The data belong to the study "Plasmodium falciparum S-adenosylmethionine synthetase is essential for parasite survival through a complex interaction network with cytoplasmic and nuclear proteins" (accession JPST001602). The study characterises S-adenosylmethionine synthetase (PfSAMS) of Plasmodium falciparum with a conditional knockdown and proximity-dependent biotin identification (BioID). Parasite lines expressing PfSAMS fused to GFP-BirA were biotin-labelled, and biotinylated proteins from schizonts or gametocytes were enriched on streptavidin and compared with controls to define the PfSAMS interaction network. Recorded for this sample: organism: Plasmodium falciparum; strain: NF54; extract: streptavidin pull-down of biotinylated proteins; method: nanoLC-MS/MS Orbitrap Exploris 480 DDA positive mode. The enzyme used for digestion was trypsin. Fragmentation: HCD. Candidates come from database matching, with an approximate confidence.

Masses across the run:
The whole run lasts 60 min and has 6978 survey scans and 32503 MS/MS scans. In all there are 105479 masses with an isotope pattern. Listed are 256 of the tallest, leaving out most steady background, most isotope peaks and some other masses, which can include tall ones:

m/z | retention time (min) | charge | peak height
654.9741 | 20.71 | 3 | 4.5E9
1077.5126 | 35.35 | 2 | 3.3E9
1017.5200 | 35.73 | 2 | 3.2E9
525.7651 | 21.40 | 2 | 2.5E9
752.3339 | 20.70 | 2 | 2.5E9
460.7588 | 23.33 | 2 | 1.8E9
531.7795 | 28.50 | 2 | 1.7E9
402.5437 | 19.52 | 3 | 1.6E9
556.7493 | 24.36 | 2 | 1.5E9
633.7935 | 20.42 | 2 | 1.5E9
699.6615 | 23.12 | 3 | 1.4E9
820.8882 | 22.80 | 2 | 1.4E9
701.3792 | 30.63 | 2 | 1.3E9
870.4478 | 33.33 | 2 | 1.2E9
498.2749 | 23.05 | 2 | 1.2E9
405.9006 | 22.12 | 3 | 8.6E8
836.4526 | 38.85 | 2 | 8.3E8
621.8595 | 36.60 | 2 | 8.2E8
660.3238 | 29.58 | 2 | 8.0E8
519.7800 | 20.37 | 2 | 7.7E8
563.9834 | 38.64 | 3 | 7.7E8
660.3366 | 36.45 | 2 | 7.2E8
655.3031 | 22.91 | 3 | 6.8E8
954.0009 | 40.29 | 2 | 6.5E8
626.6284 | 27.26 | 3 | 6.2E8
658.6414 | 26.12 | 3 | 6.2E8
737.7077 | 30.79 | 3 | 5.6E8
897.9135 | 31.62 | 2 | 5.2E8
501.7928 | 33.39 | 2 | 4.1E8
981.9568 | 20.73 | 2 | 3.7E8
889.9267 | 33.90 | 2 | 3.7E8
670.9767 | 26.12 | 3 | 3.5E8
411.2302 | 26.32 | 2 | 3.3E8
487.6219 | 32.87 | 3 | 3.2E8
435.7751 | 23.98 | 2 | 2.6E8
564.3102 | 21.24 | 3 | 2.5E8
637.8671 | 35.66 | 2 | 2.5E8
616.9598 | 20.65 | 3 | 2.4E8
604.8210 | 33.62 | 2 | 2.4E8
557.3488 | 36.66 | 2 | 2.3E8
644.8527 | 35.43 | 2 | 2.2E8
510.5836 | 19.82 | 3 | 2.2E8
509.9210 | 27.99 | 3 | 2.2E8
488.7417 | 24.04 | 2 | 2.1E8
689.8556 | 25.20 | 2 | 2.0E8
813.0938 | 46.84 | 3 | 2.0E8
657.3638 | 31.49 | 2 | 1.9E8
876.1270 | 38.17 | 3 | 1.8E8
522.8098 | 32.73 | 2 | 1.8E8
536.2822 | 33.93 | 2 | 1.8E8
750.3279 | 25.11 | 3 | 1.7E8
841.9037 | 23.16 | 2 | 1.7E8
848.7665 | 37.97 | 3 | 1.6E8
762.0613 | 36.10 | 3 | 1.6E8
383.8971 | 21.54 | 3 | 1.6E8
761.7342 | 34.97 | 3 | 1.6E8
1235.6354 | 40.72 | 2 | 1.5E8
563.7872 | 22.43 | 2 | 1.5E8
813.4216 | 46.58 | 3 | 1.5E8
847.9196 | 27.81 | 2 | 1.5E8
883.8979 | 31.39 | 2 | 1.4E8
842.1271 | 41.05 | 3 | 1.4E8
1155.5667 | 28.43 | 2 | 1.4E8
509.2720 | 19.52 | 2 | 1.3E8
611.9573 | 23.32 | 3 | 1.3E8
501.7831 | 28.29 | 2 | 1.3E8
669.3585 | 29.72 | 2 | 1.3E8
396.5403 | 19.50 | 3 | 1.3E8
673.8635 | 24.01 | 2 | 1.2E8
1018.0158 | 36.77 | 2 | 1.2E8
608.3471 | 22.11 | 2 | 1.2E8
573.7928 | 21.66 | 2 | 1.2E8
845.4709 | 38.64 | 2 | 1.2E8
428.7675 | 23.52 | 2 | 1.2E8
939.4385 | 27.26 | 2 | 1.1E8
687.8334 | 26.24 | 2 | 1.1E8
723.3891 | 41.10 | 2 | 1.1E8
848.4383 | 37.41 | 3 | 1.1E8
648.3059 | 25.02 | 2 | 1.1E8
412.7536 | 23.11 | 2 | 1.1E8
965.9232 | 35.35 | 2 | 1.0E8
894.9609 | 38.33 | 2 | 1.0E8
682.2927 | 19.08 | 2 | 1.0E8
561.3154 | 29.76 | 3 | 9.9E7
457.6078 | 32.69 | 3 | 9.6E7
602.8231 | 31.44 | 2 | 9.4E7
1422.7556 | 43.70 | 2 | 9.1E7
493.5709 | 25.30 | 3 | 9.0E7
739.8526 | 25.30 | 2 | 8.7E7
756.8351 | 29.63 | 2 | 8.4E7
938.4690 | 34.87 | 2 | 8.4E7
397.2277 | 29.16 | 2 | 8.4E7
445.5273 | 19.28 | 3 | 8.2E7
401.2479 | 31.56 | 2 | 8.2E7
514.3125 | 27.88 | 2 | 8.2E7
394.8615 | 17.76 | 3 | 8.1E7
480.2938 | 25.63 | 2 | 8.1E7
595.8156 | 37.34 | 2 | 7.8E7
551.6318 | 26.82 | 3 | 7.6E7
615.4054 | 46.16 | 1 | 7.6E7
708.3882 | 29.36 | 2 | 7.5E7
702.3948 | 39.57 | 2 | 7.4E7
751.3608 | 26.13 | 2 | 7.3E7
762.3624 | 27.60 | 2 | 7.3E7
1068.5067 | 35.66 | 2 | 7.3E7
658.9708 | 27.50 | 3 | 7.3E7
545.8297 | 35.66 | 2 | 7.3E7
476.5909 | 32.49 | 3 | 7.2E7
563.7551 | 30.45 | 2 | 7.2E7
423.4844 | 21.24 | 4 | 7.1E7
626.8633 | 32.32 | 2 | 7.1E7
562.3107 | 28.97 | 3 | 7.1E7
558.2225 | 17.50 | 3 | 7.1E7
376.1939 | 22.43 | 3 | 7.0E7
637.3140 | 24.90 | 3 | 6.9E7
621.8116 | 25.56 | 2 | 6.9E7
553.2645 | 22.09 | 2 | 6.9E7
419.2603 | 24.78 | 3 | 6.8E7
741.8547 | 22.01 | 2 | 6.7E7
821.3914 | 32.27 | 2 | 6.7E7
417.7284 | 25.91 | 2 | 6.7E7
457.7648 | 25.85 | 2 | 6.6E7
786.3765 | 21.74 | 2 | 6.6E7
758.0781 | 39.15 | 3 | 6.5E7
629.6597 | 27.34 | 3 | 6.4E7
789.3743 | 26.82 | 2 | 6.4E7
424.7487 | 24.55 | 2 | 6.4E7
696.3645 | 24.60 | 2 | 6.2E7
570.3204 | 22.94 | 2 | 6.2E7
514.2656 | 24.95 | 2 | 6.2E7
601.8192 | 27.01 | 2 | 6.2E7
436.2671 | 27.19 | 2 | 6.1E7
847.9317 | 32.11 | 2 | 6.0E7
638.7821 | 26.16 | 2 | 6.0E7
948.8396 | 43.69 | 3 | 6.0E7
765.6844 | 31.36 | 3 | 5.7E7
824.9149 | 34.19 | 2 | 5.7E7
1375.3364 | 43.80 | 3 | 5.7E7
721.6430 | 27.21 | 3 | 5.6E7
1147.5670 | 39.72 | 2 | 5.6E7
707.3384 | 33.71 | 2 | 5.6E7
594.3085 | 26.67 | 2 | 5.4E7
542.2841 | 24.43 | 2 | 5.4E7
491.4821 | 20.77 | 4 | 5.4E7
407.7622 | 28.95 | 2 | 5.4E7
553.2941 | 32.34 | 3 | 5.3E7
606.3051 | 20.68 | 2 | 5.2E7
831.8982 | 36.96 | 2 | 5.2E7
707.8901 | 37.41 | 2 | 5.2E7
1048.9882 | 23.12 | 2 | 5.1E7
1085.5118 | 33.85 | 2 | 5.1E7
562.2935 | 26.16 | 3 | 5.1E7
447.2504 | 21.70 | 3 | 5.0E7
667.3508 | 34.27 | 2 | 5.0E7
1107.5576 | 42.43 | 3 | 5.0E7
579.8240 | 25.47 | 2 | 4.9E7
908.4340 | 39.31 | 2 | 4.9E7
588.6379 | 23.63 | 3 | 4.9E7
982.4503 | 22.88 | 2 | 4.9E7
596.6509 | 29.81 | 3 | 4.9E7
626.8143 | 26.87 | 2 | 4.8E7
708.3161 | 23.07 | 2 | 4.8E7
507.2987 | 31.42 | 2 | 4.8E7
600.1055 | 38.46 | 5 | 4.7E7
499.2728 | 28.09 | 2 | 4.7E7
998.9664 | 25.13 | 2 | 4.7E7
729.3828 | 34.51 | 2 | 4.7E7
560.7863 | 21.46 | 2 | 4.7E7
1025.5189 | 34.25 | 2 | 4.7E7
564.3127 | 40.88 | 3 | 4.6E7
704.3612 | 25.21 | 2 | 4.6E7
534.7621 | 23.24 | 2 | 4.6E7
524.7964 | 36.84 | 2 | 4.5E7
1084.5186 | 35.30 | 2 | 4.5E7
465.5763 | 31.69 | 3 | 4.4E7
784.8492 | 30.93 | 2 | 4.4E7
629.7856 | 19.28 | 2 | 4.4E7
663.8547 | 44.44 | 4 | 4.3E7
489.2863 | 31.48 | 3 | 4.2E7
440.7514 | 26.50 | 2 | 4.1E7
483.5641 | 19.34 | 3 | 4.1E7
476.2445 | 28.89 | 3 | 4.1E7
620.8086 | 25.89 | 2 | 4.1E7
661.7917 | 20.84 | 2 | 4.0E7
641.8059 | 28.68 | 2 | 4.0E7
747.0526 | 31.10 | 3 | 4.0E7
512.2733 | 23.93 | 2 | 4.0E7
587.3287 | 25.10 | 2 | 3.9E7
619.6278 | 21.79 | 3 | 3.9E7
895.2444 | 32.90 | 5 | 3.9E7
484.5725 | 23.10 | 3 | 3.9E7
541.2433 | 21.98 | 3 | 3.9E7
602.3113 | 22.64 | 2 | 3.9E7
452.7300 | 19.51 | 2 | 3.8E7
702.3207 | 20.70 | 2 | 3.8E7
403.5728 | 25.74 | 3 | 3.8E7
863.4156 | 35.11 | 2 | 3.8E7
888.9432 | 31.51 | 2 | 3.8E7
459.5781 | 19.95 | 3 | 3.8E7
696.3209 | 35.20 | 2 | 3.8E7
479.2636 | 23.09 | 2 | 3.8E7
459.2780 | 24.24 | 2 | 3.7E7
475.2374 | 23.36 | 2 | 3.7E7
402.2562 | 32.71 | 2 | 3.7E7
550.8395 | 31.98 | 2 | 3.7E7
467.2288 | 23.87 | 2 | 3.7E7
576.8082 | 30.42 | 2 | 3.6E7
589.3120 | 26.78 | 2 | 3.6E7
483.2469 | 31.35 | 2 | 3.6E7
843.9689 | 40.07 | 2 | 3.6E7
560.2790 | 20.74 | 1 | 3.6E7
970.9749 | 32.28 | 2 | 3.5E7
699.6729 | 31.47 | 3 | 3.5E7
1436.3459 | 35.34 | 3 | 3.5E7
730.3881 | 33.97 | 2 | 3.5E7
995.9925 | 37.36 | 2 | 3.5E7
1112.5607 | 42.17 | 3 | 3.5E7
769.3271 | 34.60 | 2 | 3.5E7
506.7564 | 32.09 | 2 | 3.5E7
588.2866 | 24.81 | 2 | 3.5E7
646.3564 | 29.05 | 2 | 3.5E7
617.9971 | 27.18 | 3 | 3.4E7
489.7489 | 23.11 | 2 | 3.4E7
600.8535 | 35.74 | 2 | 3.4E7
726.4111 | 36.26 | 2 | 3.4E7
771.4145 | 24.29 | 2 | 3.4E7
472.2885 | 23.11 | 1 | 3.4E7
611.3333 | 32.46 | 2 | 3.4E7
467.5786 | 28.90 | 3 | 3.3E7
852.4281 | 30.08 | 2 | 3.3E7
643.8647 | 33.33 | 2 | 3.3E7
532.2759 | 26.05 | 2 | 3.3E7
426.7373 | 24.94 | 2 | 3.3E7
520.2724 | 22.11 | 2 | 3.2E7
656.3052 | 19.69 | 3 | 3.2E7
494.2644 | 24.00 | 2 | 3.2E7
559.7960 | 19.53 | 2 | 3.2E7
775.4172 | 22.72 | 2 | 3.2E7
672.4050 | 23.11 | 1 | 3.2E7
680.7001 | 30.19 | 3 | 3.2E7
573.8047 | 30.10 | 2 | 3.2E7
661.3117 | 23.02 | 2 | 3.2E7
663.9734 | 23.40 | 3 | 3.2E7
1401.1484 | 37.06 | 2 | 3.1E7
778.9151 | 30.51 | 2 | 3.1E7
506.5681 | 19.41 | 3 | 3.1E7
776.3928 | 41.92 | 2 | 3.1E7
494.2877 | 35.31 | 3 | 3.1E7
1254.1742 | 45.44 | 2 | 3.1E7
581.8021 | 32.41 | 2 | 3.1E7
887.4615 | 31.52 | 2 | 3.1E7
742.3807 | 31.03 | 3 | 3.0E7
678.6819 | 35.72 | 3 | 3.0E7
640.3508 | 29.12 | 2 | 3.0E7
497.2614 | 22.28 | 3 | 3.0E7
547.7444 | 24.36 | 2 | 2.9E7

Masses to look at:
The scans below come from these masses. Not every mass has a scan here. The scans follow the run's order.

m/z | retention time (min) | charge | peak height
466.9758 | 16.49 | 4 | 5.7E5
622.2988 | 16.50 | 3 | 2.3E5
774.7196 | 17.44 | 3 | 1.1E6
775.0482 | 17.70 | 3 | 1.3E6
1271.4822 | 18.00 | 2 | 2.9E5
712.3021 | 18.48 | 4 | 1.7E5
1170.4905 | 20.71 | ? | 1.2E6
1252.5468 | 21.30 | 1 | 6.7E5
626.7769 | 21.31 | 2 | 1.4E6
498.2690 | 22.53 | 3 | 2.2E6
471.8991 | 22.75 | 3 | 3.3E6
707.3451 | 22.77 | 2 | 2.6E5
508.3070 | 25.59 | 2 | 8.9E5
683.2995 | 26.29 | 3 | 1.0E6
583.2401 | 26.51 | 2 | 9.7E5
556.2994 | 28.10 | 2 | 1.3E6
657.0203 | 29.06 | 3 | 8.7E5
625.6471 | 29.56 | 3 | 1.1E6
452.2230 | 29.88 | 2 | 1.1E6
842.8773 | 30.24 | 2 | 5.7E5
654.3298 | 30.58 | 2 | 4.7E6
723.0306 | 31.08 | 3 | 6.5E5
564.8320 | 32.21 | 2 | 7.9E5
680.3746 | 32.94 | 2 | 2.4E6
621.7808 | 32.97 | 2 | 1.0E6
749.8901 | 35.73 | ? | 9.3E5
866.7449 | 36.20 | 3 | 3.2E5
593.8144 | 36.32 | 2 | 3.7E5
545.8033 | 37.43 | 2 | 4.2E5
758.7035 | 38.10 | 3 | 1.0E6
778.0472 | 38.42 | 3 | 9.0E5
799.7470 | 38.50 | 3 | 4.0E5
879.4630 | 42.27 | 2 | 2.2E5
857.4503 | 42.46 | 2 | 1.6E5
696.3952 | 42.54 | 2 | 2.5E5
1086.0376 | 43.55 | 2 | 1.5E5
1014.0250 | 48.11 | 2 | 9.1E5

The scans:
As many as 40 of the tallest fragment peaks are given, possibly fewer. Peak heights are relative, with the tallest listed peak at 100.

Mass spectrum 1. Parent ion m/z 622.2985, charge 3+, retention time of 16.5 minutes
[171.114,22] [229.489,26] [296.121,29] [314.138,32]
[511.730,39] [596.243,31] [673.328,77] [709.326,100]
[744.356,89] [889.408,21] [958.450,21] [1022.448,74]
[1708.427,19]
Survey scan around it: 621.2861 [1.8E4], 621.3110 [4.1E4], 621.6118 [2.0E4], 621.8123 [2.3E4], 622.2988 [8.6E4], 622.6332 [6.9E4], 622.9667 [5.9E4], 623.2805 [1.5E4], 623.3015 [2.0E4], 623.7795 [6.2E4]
Leading candidate: ATGNHDIPTDVASTNSHK
Certainty: 0.90
Other possibilities: -
Peak assignments:
b7 709.33
y7 744.36
y6 673.33
b10 1022.45
b10^2 511.73
b6 596.24
int VA 171.11
y9 958.45
b9-18 889.41

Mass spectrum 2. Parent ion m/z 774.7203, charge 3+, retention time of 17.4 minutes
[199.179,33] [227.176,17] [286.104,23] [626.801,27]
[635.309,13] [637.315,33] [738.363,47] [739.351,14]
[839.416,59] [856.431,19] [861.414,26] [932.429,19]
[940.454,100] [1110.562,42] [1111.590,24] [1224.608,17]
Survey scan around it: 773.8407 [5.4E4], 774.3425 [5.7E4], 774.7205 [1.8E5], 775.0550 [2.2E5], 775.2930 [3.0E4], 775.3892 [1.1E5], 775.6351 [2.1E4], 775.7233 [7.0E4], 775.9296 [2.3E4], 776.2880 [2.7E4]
Leading candidate: ILKEEENNQNGLTTTSTTSNK
Certainty: 0.90
Other possibilities: -
Peak assignments:
y9 940.45
y8 839.42
y7 738.36
y11 1110.56
a2 199.18
y6 637.32
b11-17^2 626.80
b7 856.43
y12 1224.61
b2 227.18
b11^2 635.31

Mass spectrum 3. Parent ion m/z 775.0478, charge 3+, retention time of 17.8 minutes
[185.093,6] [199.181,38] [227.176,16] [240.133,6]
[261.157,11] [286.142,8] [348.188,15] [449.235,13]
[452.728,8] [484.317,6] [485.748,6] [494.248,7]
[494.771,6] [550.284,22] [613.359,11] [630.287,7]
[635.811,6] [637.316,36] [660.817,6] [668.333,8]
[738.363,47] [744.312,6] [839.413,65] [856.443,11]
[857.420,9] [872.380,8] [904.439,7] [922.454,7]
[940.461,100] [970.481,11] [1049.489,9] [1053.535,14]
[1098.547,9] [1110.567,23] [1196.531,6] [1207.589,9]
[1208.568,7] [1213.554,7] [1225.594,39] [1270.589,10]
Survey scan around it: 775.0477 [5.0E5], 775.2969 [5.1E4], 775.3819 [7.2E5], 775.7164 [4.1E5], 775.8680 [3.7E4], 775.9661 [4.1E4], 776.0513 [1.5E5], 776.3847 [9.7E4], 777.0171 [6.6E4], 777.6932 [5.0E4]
Relative to scan 2, the neutral mass is about 0.98 Da heavier. Recurring here: that scan's b2, b7, y6, y7, y8, y9 and y11. Shifted by that mass: scan 2's y12 to 1225.59.
Leading candidate: ILKEEENNQN(deam)GLTTTSTTSNK
Certainty: 0.99
Other possibilities: -
Peak assignments:
y9 940.46
y8 839.41
y7 738.36
y12 1225.59
a2 199.18
y6 637.32
y11 1110.57
y5 550.28
b2 227.18
y3 348.19
y10 1053.54
y4 449.24
y2 261.16
b7 856.44
b5 613.36
b8 970.48
b11 1270.59
b9 1098.55
y12-18 1207.59
int N(deam)GL 286.14
y13-18^2 668.33
y9-18 922.45
y12-17 1208.57
b8^2 485.75
b4 484.32
b10-17 1196.53

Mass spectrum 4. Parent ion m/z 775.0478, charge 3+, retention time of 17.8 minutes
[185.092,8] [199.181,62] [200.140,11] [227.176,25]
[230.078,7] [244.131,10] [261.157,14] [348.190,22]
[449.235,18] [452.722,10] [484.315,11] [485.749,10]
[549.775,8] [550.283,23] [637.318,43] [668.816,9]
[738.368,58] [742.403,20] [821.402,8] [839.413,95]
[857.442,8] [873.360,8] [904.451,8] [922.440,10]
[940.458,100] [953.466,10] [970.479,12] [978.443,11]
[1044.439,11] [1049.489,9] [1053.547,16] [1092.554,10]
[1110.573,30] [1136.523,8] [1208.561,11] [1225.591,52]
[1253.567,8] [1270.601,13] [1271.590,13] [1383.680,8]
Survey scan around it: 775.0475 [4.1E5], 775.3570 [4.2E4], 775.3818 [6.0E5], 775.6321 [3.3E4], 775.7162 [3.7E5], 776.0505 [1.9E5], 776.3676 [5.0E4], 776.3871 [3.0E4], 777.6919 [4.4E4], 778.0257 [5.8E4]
Same precursor as scan 3 and at about the same time. The peaks in common include scan 3's y5, y6, y7, y8, y9, y10, y11 and y12.
Leading candidate: ILKEEENNQN(deam)GLTTTSTTSNK
Certainty: 0.99
Other possibilities: -
Peak assignments:
y9 940.46
y8 839.41
a2 199.18
y7 738.37
y12 1225.59
y6 637.32
y11 1110.57
b2 227.18
y5 550.28
y3 348.19
b6 742.40
y4 449.24
y10 1053.55
y2 261.16
b11 1270.60
b8 970.48
y12-17 1208.56
b4 484.32
b8^2 485.75
y9-18 922.44
y11-18 1092.55
b8-17 953.47
y2-17 244.13
y13-17^2 668.82
b12 1383.68
b11-17 1253.57
b9^2 549.78
y8-18 821.40

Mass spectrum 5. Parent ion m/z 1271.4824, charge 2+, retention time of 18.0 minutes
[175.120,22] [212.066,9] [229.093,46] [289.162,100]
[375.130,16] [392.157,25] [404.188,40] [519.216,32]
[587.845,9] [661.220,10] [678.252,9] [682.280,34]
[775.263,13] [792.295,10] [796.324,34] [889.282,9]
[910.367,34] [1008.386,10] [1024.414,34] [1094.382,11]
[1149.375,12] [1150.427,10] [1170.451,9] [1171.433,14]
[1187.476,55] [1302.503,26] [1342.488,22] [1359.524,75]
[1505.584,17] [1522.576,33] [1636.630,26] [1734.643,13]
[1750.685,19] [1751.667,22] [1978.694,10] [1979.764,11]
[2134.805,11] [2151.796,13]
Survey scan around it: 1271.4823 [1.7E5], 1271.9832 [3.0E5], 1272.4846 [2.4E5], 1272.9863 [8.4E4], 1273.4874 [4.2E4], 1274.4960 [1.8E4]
Leading candidate: NNYGDNNNNYGDYNNNYDDNR
Certainty: 0.99
Other possibilities: -
Peak assignments:
y2 289.16
y11 1359.52
y9 1187.48
b2 229.09
y3 404.19
y8 1024.41
y5 682.28
y7 910.37
y6 796.32
y12 1522.58
y4 519.22
y13 1636.63
y10 1302.50
b3 392.16
y11-17 1342.49
y1 175.12
y14 1750.69
b3-17 375.13
b7-17 775.26
b7 792.30
b6-17 661.22
y9-17 1170.45
b6 678.25
b2-17 212.07

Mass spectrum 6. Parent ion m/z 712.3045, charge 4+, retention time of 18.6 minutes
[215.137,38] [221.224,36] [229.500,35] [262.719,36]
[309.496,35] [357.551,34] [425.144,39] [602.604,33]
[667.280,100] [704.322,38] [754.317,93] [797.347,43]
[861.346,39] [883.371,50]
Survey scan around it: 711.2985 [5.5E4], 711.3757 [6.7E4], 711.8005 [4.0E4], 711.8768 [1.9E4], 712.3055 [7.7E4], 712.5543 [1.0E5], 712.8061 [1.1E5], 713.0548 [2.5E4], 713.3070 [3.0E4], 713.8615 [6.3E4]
Leading candidate: GDHDLESVNTDNHGTELEESDSSSGSK
Certainty: 0.60
Other possibilities: -
Peak assignments:
b6 667.28
y8 754.32
y9 883.37
b16^2 861.35
b4 425.14

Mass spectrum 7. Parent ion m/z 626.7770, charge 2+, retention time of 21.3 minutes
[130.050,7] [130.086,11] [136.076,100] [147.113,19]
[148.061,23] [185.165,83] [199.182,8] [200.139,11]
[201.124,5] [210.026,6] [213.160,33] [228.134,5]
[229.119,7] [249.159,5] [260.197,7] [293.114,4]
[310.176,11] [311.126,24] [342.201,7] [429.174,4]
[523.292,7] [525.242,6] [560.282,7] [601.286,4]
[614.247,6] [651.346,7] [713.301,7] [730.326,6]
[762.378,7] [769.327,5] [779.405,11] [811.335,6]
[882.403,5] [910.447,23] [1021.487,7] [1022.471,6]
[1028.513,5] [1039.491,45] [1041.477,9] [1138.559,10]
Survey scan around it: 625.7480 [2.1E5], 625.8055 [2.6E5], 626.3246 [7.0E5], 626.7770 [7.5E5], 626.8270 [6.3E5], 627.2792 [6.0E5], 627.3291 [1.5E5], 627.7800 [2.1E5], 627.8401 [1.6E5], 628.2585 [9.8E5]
Leading candidate: GGAGGENAGASLYE
Certainty: 0.90
Other possibilities: -
Peak assignments:
imm. Y 136.08
y2 311.13
y1 148.06
y1-18 130.05
b11-18 811.34
b8 614.25
y2-18 293.11
b6 429.17

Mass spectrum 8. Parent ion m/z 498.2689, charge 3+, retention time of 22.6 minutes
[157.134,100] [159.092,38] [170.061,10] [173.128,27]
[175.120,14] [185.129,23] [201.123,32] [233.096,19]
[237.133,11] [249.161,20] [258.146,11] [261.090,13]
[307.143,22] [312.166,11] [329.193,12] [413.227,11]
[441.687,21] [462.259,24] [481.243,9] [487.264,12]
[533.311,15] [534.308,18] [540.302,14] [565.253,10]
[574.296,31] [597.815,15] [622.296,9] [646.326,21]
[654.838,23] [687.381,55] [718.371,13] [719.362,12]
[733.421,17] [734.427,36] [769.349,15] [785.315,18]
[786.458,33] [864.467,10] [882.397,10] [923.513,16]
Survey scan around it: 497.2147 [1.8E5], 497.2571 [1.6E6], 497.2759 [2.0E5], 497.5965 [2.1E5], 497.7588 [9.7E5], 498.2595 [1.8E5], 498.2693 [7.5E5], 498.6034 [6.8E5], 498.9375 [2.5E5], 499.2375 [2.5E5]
Leading candidate: unidentified

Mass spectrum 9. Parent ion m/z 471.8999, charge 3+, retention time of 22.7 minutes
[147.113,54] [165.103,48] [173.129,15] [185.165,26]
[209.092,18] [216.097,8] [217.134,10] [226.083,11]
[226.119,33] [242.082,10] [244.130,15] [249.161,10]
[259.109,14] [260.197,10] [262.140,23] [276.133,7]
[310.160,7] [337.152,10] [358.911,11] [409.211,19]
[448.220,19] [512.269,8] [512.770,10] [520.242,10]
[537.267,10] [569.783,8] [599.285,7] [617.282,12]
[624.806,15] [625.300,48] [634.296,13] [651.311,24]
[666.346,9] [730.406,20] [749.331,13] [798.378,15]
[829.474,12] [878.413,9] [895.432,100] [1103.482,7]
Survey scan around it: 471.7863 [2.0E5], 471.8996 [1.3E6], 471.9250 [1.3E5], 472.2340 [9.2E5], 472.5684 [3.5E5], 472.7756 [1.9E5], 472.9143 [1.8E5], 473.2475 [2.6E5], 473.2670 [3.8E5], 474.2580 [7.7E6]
Leading candidate: FQDKPFNQFDK
Certainty: 0.99
Other possibilities: -
Peak assignments:
y7 895.43
y1 147.11
y10-17^2 625.30
y5 651.31
y2 262.14
y3 409.21
y7^2 448.22
y2-18 244.13
y6 798.38
y10-18^2 624.81
b2-17 259.11
b10^2 634.30
int PFNQFD 749.33
y4-17 520.24
y4 537.27
y8^2 13C 512.77
y7-17 878.41
y8^2 512.27
y9^2 569.78
b5-17 599.29
b2 276.13

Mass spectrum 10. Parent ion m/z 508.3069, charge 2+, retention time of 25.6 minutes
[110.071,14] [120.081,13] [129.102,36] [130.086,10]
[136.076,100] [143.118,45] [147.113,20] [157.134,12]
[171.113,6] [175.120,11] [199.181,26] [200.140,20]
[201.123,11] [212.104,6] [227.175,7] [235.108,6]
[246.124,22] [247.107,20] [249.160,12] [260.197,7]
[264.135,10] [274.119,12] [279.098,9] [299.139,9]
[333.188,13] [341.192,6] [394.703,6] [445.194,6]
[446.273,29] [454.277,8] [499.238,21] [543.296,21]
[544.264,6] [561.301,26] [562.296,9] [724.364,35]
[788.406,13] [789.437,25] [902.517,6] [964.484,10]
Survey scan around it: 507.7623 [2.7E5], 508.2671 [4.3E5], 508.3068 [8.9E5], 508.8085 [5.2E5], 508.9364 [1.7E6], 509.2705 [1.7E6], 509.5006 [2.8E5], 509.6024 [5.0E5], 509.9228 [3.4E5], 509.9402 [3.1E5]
Leading candidate: ILTEDVVVK
Certainty: 0.55
Other possibilities: ILEVSDIVK - 0.35
The fragments do not clearly separate these candidates.
Peak assignments under the best match:
y1-18 129.10
a2 199.18
y7 789.44
y1 147.11
y1-17 130.09
b2 227.18
y8 902.52

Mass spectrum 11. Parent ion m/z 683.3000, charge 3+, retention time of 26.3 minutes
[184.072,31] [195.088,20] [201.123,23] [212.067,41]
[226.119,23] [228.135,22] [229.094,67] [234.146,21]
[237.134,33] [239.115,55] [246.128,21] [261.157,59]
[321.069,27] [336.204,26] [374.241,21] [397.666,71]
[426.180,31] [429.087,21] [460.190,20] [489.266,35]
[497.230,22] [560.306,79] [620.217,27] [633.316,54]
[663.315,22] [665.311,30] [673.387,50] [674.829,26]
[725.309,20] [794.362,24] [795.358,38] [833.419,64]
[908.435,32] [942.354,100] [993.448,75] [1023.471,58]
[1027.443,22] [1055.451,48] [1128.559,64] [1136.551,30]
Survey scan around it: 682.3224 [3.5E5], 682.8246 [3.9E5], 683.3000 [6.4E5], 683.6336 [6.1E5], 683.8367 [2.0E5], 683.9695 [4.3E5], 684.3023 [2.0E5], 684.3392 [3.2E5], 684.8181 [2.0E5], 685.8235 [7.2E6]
Leading candidate: VHVC(cam)DNC(cam)GLC(cam)C(cam)IADINK
Certainty: 0.99
Other possibilities: -
Peak assignments:
b8 942.35
y5 560.31
y8 993.45
y7 833.42
y2 261.16
y6 673.39
b9 1055.45
y4 489.27
b2 237.13
int C(cam)C(cam) 321.07
b3 336.20
y8^2 497.23
int IN 228.14
a9 1027.44
y3 374.24
b6 725.31
int C(cam)IAD 460.19

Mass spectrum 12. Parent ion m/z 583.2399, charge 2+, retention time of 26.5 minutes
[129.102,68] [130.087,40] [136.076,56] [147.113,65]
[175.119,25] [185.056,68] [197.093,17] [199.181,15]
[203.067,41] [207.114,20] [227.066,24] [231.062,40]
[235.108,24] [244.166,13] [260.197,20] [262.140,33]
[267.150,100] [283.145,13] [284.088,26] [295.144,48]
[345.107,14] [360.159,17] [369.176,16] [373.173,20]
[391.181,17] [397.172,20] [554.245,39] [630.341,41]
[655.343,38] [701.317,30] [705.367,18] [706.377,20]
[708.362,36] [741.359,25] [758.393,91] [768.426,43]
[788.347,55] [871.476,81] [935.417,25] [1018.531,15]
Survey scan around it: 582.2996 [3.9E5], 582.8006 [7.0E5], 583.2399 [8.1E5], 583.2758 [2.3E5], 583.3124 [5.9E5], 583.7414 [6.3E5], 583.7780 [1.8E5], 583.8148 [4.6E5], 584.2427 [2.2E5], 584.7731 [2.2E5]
Leading candidate: DDFSFYEDK
Certainty: 0.99
Other possibilities: -
Peak assignments:
y1-18 129.10
y1 147.11
imm. Y 136.08
y6 788.35
a2 203.07
y1-17 130.09
b2 231.06
y4 554.25
y2 262.14
y5 701.32
y7 935.42
y3-18 373.17
y3 391.18

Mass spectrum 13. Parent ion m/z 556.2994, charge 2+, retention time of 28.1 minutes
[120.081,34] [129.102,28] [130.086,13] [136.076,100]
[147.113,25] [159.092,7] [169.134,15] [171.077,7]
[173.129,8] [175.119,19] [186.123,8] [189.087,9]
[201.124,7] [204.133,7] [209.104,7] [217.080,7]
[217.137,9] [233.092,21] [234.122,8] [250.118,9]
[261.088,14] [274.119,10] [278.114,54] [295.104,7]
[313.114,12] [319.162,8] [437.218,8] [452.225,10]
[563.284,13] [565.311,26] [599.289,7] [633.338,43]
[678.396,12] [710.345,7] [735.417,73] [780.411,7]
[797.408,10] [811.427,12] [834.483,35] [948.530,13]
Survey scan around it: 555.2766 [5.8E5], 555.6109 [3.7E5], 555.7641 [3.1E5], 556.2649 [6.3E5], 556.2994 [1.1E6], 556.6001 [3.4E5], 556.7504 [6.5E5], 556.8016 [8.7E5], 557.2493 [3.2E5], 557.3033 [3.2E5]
Leading candidate: YNVGLINYR
Certainty: 0.99
Other possibilities: -
Peak assignments:
imm. Y 136.08
y6 735.42
b2 278.11
y7 834.48
y4 565.31
y1 175.12
b2-17 261.09
y8 948.53
y5 678.40
y3 452.23
a2 250.12

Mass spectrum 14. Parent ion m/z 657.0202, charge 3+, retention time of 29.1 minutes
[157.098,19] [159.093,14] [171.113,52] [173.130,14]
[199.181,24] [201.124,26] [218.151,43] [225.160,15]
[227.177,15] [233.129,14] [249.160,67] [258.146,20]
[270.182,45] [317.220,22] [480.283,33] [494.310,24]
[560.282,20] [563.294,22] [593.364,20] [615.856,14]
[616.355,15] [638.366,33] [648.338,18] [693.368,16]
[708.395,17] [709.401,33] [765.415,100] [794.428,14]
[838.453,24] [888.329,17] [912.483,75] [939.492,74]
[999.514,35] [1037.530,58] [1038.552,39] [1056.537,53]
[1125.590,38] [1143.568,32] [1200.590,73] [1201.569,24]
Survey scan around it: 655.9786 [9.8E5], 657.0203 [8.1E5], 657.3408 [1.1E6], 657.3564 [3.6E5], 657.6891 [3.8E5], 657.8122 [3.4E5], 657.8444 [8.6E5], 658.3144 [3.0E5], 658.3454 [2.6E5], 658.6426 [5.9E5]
Leading candidate: GVILSGGPYSVTEAGSPHLK
Certainty: 0.99
Other possibilities: -
Peak assignments:
y9 939.49
b3 270.18
y10 1038.55
y11 1125.59
y6 638.37
y7 709.40
y8 838.45
y4 494.31
y11^2 563.29
b2 157.10
y13^2 693.37
Probable co-eluting peptide: LGSGSFGDIYVAK (2+, m/z 657.34): b2 171.11, y2 218.15, b3 258.15, y3 317.22, y4 480.28, y5 593.36, y6 708.40, y7 765.42, y8 912.48, y9 999.51, y10 1056.54, y11 1143.57, y12 1200.59

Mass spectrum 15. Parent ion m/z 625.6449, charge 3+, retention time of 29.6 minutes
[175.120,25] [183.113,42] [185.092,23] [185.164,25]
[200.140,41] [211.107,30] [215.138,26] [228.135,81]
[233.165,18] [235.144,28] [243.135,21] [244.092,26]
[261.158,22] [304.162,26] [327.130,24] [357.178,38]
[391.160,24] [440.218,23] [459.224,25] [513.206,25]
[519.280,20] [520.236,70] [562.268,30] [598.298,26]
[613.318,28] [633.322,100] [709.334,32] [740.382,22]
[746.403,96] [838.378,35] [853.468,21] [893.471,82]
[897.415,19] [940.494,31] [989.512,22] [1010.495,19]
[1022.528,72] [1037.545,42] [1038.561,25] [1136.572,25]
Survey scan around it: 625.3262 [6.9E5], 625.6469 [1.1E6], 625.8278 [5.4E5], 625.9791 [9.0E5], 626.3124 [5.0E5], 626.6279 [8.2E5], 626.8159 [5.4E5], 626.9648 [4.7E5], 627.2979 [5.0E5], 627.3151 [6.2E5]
Leading candidate: KTTAC(cam)FEPSLDYITTK
Certainty: 0.90
Other possibilities: -
Peak assignments:
y9 1037.55
b7 838.38
b6 709.33
y8 940.49
b5 562.27
y6 740.38
y7 853.47
y9^2 519.28

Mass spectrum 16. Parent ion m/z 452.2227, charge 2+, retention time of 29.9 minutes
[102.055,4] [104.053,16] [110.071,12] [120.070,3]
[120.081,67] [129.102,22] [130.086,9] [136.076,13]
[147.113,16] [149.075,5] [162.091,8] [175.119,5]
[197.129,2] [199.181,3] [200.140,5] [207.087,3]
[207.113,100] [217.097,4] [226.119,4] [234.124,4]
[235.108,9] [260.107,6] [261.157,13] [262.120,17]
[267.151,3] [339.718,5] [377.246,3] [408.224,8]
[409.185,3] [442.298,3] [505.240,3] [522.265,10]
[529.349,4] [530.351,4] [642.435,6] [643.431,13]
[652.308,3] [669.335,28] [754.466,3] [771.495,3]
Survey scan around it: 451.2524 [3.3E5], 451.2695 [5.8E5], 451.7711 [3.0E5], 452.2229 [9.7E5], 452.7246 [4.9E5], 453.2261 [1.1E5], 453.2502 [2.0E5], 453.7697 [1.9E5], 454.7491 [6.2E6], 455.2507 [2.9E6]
Leading candidate: SFFNFNK
Certainty: 0.99
Other possibilities: -
Peak assignments:
a2 207.11
imm. F 120.08
y5 669.34
y1-18 129.10
int FN 262.12
y1 147.11
y2 261.16
y4 522.27
y1-17 130.09
b2 235.11
y3 408.22
int FN-28 234.12
b2-18 217.10
int FFN 409.19
y4-17 505.24
y5-17 652.31

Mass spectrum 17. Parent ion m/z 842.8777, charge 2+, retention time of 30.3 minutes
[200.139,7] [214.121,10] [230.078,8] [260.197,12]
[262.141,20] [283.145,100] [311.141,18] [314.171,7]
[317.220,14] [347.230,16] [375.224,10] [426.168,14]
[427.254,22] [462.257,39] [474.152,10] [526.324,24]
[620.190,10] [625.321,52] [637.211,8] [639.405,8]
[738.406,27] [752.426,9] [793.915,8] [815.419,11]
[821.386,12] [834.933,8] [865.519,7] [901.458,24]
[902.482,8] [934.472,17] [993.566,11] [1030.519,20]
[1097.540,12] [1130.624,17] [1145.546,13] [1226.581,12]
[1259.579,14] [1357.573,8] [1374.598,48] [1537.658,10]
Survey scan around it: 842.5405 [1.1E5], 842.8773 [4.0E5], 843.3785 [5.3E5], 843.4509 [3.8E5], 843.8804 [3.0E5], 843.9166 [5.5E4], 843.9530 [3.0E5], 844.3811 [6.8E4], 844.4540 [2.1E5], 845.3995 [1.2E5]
Leading candidate: FYDNDEYIYSLDK
Certainty: 0.99
Other possibilities: -
Peak assignments:
a2 283.15
y5 625.32
y11 1374.60
y4 462.26
y6 738.41
y7 901.46
y8 1030.52
y2 262.14
b2 311.14
y10 1259.58
b3 426.17
y9 1145.55
y3 375.22
y12 1537.66
y11-17 1357.57
int DN 230.08

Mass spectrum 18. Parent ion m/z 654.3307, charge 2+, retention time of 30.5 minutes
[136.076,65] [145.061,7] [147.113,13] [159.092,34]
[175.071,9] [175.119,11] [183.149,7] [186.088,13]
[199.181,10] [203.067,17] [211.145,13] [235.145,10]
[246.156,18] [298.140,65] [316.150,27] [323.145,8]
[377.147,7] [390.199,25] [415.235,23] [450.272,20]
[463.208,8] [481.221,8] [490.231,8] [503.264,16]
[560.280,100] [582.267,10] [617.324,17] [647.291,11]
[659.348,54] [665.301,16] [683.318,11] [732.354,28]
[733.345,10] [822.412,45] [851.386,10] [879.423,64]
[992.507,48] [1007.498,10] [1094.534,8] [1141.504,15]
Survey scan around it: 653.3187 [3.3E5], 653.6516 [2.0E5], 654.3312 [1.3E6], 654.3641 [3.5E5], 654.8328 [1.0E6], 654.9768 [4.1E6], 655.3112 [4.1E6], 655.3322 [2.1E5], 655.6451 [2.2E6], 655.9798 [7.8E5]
Leading candidate: DSILFDNINEK
Certainty: 0.99
Other possibilities: -
Peak assignments:
b3-18 298.14
y7 879.42
y8 992.51
y6 732.35
b3 316.15
y3 390.20
y5 617.32
b2 203.07
y1 147.11
a2 175.07
int LFDN 490.23
int FDN 377.15

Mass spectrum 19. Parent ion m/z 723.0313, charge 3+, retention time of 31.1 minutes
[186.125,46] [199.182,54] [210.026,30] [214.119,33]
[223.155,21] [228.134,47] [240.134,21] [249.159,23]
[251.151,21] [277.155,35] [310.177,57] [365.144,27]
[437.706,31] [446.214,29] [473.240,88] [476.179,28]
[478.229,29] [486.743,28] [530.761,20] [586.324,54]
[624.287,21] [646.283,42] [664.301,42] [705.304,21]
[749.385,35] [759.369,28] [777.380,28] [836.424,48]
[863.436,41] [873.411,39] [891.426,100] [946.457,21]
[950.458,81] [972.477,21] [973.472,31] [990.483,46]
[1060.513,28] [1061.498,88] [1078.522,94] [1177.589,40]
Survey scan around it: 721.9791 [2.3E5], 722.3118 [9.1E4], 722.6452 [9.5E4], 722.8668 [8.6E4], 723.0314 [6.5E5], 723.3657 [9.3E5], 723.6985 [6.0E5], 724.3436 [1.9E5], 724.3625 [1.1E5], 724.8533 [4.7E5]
Leading candidate: EKENYINVVQNSYLYYK
Certainty: 0.99
Other possibilities: -
Peak assignments:
b7 891.43
y8 1078.52
y8-17 1061.50
y3 473.24
y7 950.46
y2 310.18
y4 586.32
y6 836.42
int IN 228.13
int NV-28 186.13
b8 990.48
b5 664.30
b5-18 646.28
y9 1177.59
b7-18 873.41
y5 749.39
int YI 277.16
int NV 214.12
b8-17 973.47
b7-17^2 437.71
b7^2 446.21
int NSYL 478.23
b6 777.38
b8-18^2 486.74
b6-18 759.37
y8-18 1060.51
int NSY 365.14
int YI-28 249.16
b8-18 972.48
y15-18^2 946.46
b2-18 240.13
y8-18^2 530.76

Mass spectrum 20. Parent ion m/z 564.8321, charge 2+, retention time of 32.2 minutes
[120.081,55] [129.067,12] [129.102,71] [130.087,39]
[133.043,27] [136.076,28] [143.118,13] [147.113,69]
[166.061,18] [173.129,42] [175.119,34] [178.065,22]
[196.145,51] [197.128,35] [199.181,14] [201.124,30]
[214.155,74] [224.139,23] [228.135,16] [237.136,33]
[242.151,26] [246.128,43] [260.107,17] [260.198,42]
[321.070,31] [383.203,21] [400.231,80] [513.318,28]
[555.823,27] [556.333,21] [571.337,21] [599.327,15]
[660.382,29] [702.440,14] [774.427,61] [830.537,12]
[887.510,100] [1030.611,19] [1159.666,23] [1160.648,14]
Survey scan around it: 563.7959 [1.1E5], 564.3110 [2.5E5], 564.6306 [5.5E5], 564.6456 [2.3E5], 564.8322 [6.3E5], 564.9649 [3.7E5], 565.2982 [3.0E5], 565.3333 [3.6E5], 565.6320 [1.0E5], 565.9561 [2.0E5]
Leading candidate: QILNFIPQR
Certainty: 0.99
Other possibilities: -
Peak assignments:
y7 887.51
y3 400.23
a2 214.16
y6 774.43
imm. F 120.08
y1 175.12
y5 660.38
y4 513.32
precursor-18^2 555.82
b2 242.15
b2-18 224.14
y3-17 383.20
int LN 228.14
Probable co-eluting peptide: VC(cam)C(cam)IEAEKLESLIK (3+, m/z 564.63): y1 147.11, b2 260.11, y2 260.20, y6 702.44, y7 830.54, y9 1030.61, y10 1159.67

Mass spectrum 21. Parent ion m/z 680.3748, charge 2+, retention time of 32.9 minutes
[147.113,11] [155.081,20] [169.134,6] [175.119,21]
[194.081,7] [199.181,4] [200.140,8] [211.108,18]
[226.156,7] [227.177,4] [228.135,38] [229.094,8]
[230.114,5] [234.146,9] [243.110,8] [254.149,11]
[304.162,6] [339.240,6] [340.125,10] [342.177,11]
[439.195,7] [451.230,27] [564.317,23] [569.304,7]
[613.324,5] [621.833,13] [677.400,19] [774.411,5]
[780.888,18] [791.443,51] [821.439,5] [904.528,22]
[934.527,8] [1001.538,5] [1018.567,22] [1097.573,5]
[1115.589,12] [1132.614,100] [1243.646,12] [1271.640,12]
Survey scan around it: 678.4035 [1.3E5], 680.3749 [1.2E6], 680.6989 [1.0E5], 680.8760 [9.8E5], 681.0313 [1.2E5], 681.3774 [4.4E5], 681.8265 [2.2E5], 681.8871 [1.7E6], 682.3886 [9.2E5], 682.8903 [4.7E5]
Leading candidate: VQNNLNLIFER
Certainty: 0.99
Other possibilities: -
Peak assignments:
y9 1132.61
y6 791.44
b2 228.14
y3 451.23
y4 564.32
y7 904.53
y8 1018.57
y1 175.12
y5 677.40
b2-17 211.11
y10-18^2 621.83
y9-17 1115.59
y10-17 1243.65
b3 342.18
int NN 229.09
a2 200.14
int QN 243.11
b5 569.30
b4-17 439.20
y2 304.16
y8-17 1001.54
y6-17 774.41
int LI-28 199.18
int LI 227.18

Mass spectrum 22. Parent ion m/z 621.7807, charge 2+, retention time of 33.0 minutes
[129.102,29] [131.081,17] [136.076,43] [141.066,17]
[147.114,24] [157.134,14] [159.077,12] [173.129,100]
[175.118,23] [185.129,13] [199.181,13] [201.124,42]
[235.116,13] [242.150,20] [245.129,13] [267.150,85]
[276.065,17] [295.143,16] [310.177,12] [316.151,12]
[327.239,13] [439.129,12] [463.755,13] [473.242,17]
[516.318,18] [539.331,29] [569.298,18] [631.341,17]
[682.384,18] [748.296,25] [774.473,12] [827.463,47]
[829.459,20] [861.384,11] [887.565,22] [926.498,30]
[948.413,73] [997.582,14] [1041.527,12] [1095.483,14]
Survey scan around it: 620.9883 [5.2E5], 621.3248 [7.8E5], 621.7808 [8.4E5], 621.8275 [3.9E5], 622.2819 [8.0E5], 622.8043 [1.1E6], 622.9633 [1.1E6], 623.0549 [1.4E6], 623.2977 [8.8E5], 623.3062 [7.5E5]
Leading candidate: FFSLC(cam)DYYK
Certainty: 0.99
Other possibilities: -
Peak assignments:
a2 267.15
y7 948.41
imm. Y 136.08
y1-18 129.10
y5 748.30
y1 147.11
y3 473.24
b2 295.14
y8 1095.48
int C(cam)DY 439.13
y2 310.18
y6 861.38

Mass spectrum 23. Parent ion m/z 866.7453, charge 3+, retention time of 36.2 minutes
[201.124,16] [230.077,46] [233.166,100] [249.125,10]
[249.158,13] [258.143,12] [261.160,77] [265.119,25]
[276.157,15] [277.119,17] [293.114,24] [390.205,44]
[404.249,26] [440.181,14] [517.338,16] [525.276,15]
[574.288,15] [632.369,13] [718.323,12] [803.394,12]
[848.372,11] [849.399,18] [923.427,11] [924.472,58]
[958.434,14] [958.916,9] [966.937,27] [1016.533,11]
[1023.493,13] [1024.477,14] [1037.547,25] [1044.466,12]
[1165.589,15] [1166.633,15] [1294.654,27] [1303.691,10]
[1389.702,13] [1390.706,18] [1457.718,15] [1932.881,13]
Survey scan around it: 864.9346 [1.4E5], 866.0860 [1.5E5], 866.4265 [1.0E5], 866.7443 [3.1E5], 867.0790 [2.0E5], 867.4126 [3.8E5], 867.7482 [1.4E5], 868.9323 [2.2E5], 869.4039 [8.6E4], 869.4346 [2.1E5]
Leading candidate: LFEYISGSDEYEQIYEDIKEK
Certainty: 0.99
Other possibilities: -
Peak assignments:
a2 233.17
b2 261.16
y7 924.47
b3 390.21
y16^2 966.94
y10 1294.65
y3 404.25
y8 1037.55
int EY-28 265.12
int EY 293.11
int FE 277.12
int IS 201.12
y4 517.34
y2 276.16
y11 1457.72
y16-17^2 958.43
int FEY 440.18
y5 632.37
y17^2 1023.49
y16 1932.88
y2-18 258.14
y15^2 923.43
int FE-28 249.13

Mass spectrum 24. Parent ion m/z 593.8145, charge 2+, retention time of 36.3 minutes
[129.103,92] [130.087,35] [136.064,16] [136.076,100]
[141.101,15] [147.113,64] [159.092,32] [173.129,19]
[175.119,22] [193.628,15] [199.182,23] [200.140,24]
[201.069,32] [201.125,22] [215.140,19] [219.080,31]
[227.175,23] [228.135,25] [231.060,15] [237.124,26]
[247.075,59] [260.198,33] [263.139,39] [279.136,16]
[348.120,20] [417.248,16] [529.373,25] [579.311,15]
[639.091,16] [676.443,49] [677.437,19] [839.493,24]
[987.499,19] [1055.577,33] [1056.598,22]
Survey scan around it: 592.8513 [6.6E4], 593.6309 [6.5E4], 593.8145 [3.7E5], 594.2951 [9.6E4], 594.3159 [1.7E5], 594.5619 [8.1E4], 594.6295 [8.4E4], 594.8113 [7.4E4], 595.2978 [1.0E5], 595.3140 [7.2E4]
Leading candidate: MDTYFGVILK
Certainty: 0.99
Other possibilities: -
Peak assignments:
imm. Y 136.08
y1-18 129.10
y1 147.11
b2 247.08
y6 676.44
y1-17 130.09
y2 260.20
y9 1055.58
a2 219.08
y5 529.37
y7 839.49
int IL-28 199.18
int IL 227.18
b3 348.12
int FGVI 417.25

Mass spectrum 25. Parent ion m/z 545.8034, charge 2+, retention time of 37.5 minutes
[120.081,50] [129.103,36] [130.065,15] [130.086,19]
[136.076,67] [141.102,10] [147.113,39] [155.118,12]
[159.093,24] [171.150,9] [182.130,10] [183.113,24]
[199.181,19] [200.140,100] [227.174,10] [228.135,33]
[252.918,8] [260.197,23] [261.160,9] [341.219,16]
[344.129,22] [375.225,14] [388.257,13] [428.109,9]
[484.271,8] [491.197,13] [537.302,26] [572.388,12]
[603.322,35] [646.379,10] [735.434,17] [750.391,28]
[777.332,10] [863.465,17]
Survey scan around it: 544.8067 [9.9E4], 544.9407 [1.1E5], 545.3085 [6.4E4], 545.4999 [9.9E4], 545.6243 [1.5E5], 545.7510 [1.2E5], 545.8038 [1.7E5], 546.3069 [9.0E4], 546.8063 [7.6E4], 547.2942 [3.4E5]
Leading candidate: NLIFPMDIK
Certainty: 0.99
Other possibilities: -
Peak assignments:
a2 200.14
imm. F 120.08
y1 147.11
y1-18 129.10
y5 603.32
b2 228.14
y6 750.39
y2 260.20
int PMD 344.13
y1-17 130.09
int LI-28 199.18
y7 863.47
b3 341.22
y3 375.23
int FPMD 491.20
int LI 227.17
int IF 261.16

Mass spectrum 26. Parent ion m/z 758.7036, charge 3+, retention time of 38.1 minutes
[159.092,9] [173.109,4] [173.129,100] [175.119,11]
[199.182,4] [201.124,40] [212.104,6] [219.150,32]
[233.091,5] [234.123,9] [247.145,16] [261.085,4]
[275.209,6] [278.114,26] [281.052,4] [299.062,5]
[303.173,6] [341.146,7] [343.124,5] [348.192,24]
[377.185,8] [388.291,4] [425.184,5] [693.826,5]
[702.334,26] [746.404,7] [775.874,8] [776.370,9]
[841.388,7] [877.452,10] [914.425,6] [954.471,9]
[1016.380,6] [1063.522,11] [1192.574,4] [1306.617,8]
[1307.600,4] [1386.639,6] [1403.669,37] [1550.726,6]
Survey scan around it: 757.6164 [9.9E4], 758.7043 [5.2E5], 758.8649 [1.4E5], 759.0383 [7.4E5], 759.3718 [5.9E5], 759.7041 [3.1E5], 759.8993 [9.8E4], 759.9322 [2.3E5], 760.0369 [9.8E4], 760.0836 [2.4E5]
Leading candidate: SIFVYNFPNEWMENDIKK
Certainty: 0.99
Other possibilities: -
Peak assignments:
a2 173.13
b2 201.12
y11 1403.67
int FV-28 219.15
y11^2 702.33
int YN 278.11
b3 348.19
int FV 247.15
y8 1063.52
y7 877.45
imm. W 159.09
y12^2 13C 776.37
int VYN 377.19
y10 1306.62
y12^2 775.87
int PNE 341.15
y6 746.40
y11-17 1386.64
int PN 212.10
y14^2 914.43
y12 1550.73
y2 275.21
int YNF 425.18
y11-17^2 693.83
y9 1192.57
y3 388.29

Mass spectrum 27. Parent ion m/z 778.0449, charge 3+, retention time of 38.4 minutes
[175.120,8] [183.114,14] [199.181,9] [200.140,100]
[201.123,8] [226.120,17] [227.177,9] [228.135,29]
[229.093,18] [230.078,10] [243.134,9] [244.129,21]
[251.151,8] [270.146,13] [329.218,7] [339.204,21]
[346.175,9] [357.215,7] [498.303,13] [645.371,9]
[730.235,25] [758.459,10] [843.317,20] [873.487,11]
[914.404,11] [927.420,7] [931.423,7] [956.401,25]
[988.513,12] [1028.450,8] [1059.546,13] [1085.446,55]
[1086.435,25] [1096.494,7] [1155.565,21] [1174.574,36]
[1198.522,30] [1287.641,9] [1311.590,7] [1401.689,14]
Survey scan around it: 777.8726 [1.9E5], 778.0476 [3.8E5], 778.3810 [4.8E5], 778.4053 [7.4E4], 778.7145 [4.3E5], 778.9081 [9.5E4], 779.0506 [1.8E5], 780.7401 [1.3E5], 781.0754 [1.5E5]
Leading candidate: NINNVDNFNIDADDIFHLTK
Certainty: 0.99
Other possibilities: -
Peak assignments:
a2 200.14
y10 1174.57
b2 228.14
int NN 229.09
y12 1401.69
y9 1059.55
y4 498.30
y8 988.51
y7 873.49
b8-17 914.40
y6 758.46
int DN 230.08
y5 645.37
y11 1287.64
b9-17 1028.45
int HL 251.15
b8 931.42

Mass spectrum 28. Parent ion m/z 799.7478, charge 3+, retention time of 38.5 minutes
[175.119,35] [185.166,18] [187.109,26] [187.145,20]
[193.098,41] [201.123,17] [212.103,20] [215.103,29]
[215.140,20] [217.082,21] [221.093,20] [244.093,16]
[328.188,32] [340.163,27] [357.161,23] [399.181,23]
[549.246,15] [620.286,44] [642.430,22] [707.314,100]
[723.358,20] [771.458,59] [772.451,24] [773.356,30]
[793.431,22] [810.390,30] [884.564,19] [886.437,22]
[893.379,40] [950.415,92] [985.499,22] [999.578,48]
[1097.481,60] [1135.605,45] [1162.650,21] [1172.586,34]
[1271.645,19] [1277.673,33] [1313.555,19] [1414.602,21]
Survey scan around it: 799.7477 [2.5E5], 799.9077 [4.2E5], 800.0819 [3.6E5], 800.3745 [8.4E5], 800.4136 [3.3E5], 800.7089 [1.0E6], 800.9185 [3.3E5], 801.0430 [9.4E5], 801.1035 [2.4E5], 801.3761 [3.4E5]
Leading candidate: HNFPNISPNQINEVYEQIIK
Certainty: 0.90
Other possibilities: -
Peak assignments:
y9 1135.61
b7 810.39
b3 399.18
b6 723.36
y3^2 187.15
Probable co-eluting peptide: ITDSPC(cam)VLVTSEFGWSANMER (3+, m/z 800.37): y1 175.12, b2 215.14, y4 549.25, y5 620.29, y6 707.31, b7 773.36, b8 886.44, y8 950.42, b9 985.50, y9 1097.48, y11 1313.56, y12 1414.60

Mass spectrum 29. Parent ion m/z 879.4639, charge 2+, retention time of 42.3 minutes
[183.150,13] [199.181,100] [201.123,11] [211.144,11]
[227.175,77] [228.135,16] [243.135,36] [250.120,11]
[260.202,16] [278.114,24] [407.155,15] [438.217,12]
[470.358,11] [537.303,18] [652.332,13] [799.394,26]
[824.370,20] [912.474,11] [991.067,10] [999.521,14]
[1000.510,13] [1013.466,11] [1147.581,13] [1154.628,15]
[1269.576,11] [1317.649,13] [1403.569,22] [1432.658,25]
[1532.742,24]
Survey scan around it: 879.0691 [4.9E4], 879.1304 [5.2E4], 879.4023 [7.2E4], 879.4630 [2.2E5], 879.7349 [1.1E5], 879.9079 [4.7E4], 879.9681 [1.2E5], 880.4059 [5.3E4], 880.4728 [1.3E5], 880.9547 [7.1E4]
Leading candidate: LLVN(deam)GFNSIFDYNLK
Certainty: 0.90
Other possibilities: -
Peak assignments:
a2 199.18
b2 227.18
y6 799.39
y12 1432.66
int YN 278.11
y4 537.30
int NL 228.14
y8 999.52
y5 652.33
y11 1317.65
y7 912.47
int SI 201.12
int YN-28 250.12

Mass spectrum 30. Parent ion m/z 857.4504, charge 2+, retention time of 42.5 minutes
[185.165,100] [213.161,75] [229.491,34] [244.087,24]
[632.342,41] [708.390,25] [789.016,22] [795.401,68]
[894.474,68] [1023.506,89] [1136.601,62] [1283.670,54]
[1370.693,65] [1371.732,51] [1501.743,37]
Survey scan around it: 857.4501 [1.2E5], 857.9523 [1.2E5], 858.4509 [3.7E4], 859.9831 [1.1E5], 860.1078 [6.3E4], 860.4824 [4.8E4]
Leading candidate: VLMSFLEVYNETIR
Certainty: 0.99
Other possibilities: -
Peak assignments:
a2 185.17
y8 1023.51
b2 213.16
y6 795.40
y7 894.47
y11 1370.69
y9 1136.60
y10 1283.67
y5 632.34
y12 1501.74

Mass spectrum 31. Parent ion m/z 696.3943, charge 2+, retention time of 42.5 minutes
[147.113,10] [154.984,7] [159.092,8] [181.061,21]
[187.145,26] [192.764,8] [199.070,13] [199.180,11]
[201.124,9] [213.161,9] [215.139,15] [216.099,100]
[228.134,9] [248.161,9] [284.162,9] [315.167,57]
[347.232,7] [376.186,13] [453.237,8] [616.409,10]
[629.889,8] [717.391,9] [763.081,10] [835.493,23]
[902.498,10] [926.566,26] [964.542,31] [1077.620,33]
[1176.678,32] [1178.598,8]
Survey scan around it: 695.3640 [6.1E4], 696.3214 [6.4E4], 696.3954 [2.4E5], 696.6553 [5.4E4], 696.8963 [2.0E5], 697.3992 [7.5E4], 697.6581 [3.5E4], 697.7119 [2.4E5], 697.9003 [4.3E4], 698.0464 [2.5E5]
Leading candidate: SQVLEFLDIVTK
Certainty: 0.99
Other possibilities: -
Peak assignments:
b2 216.10
b3 315.17
y9 1077.62
y10 1176.68
y8 964.54
y7 835.49
b2-17 199.07
int FLD 376.19
y1 147.11
int VT 201.12
int VL 213.16
int QV 228.13
y2 248.16
y3 347.23

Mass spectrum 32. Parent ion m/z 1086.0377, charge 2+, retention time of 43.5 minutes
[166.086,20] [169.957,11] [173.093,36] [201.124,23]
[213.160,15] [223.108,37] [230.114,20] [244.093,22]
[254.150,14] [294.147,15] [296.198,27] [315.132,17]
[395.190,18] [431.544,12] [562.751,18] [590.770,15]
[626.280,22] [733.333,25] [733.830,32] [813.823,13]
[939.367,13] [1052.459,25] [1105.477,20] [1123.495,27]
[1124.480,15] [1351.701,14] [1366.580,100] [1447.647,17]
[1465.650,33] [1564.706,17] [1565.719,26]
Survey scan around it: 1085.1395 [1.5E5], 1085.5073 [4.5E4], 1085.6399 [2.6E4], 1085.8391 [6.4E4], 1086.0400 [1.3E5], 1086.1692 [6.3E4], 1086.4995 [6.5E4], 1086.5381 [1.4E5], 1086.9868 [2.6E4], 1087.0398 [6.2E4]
Leading candidate: VSGSNTYDDLAGADVVIVTAGF
Certainty: 0.90
Other possibilities: -
Peak assignments:
b14 1366.58
y2 223.11
int TA 173.09
b15 1465.65
b11 1123.50
b16 13C 1565.72
b10 1052.46
int VT 201.12
int GAD 244.09
y1 166.09
int TAG 230.11
b11-18 1105.48
y4 395.19
b16 1564.71
int AGAD 315.13
b15-18 1447.65
int VI 213.16
y3 294.15
b9 939.37

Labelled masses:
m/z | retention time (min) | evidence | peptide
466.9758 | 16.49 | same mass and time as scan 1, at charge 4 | ATGNHDIPTDVASTNSHK
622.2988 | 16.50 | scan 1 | ATGNHDIPTDVASTNSHK
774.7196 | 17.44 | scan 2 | ILKEEENNQNGLTTTSTTSNK
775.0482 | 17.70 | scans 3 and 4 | ILKEEENNQN(deam)GLTTTSTTSNK
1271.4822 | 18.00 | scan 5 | NNYGDNNNNYGDYNNNYDDNR
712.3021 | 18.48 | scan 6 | GDHDLESVNTDNHGTELEESDSSSGSK (uncertain)
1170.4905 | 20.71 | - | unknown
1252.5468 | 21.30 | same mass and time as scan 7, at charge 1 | GGAGGENAGASLYE
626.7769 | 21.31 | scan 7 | GGAGGENAGASLYE
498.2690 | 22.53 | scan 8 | unknown
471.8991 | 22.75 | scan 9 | FQDKPFNQFDK
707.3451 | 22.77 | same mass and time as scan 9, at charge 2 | FQDKPFNQFDK
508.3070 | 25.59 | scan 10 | ILTEDVVVK (uncertain)
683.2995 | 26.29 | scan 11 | VHVC(cam)DNC(cam)GLC(cam)C(cam)IADINK
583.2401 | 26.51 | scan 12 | DDFSFYEDK
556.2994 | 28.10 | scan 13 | YNVGLINYR
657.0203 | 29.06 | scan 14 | GVILSGGPYSVTEAGSPHLK
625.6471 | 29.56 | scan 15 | KTTAC(cam)FEPSLDYITTK
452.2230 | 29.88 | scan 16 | SFFNFNK
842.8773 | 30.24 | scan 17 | FYDNDEYIYSLDK
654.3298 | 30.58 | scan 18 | DSILFDNINEK
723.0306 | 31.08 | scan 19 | EKENYINVVQNSYLYYK
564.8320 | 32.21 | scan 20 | QILNFIPQR
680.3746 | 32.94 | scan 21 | VQNNLNLIFER
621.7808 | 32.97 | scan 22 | FFSLC(cam)DYYK
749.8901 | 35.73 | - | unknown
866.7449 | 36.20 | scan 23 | LFEYISGSDEYEQIYEDIKEK
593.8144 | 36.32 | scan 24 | MDTYFGVILK
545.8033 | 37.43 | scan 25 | NLIFPMDIK
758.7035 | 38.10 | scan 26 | SIFVYNFPNEWMENDIKK
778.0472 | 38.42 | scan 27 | NINNVDNFNIDADDIFHLTK
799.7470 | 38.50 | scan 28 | HNFPNISPNQINEVYEQIIK
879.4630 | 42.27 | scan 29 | LLVN(deam)GFNSIFDYNLK
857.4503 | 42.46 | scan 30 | VLMSFLEVYNETIR
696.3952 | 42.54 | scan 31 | SQVLEFLDIVTK
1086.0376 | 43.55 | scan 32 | VSGSNTYDDLAGADVVIVTAGF
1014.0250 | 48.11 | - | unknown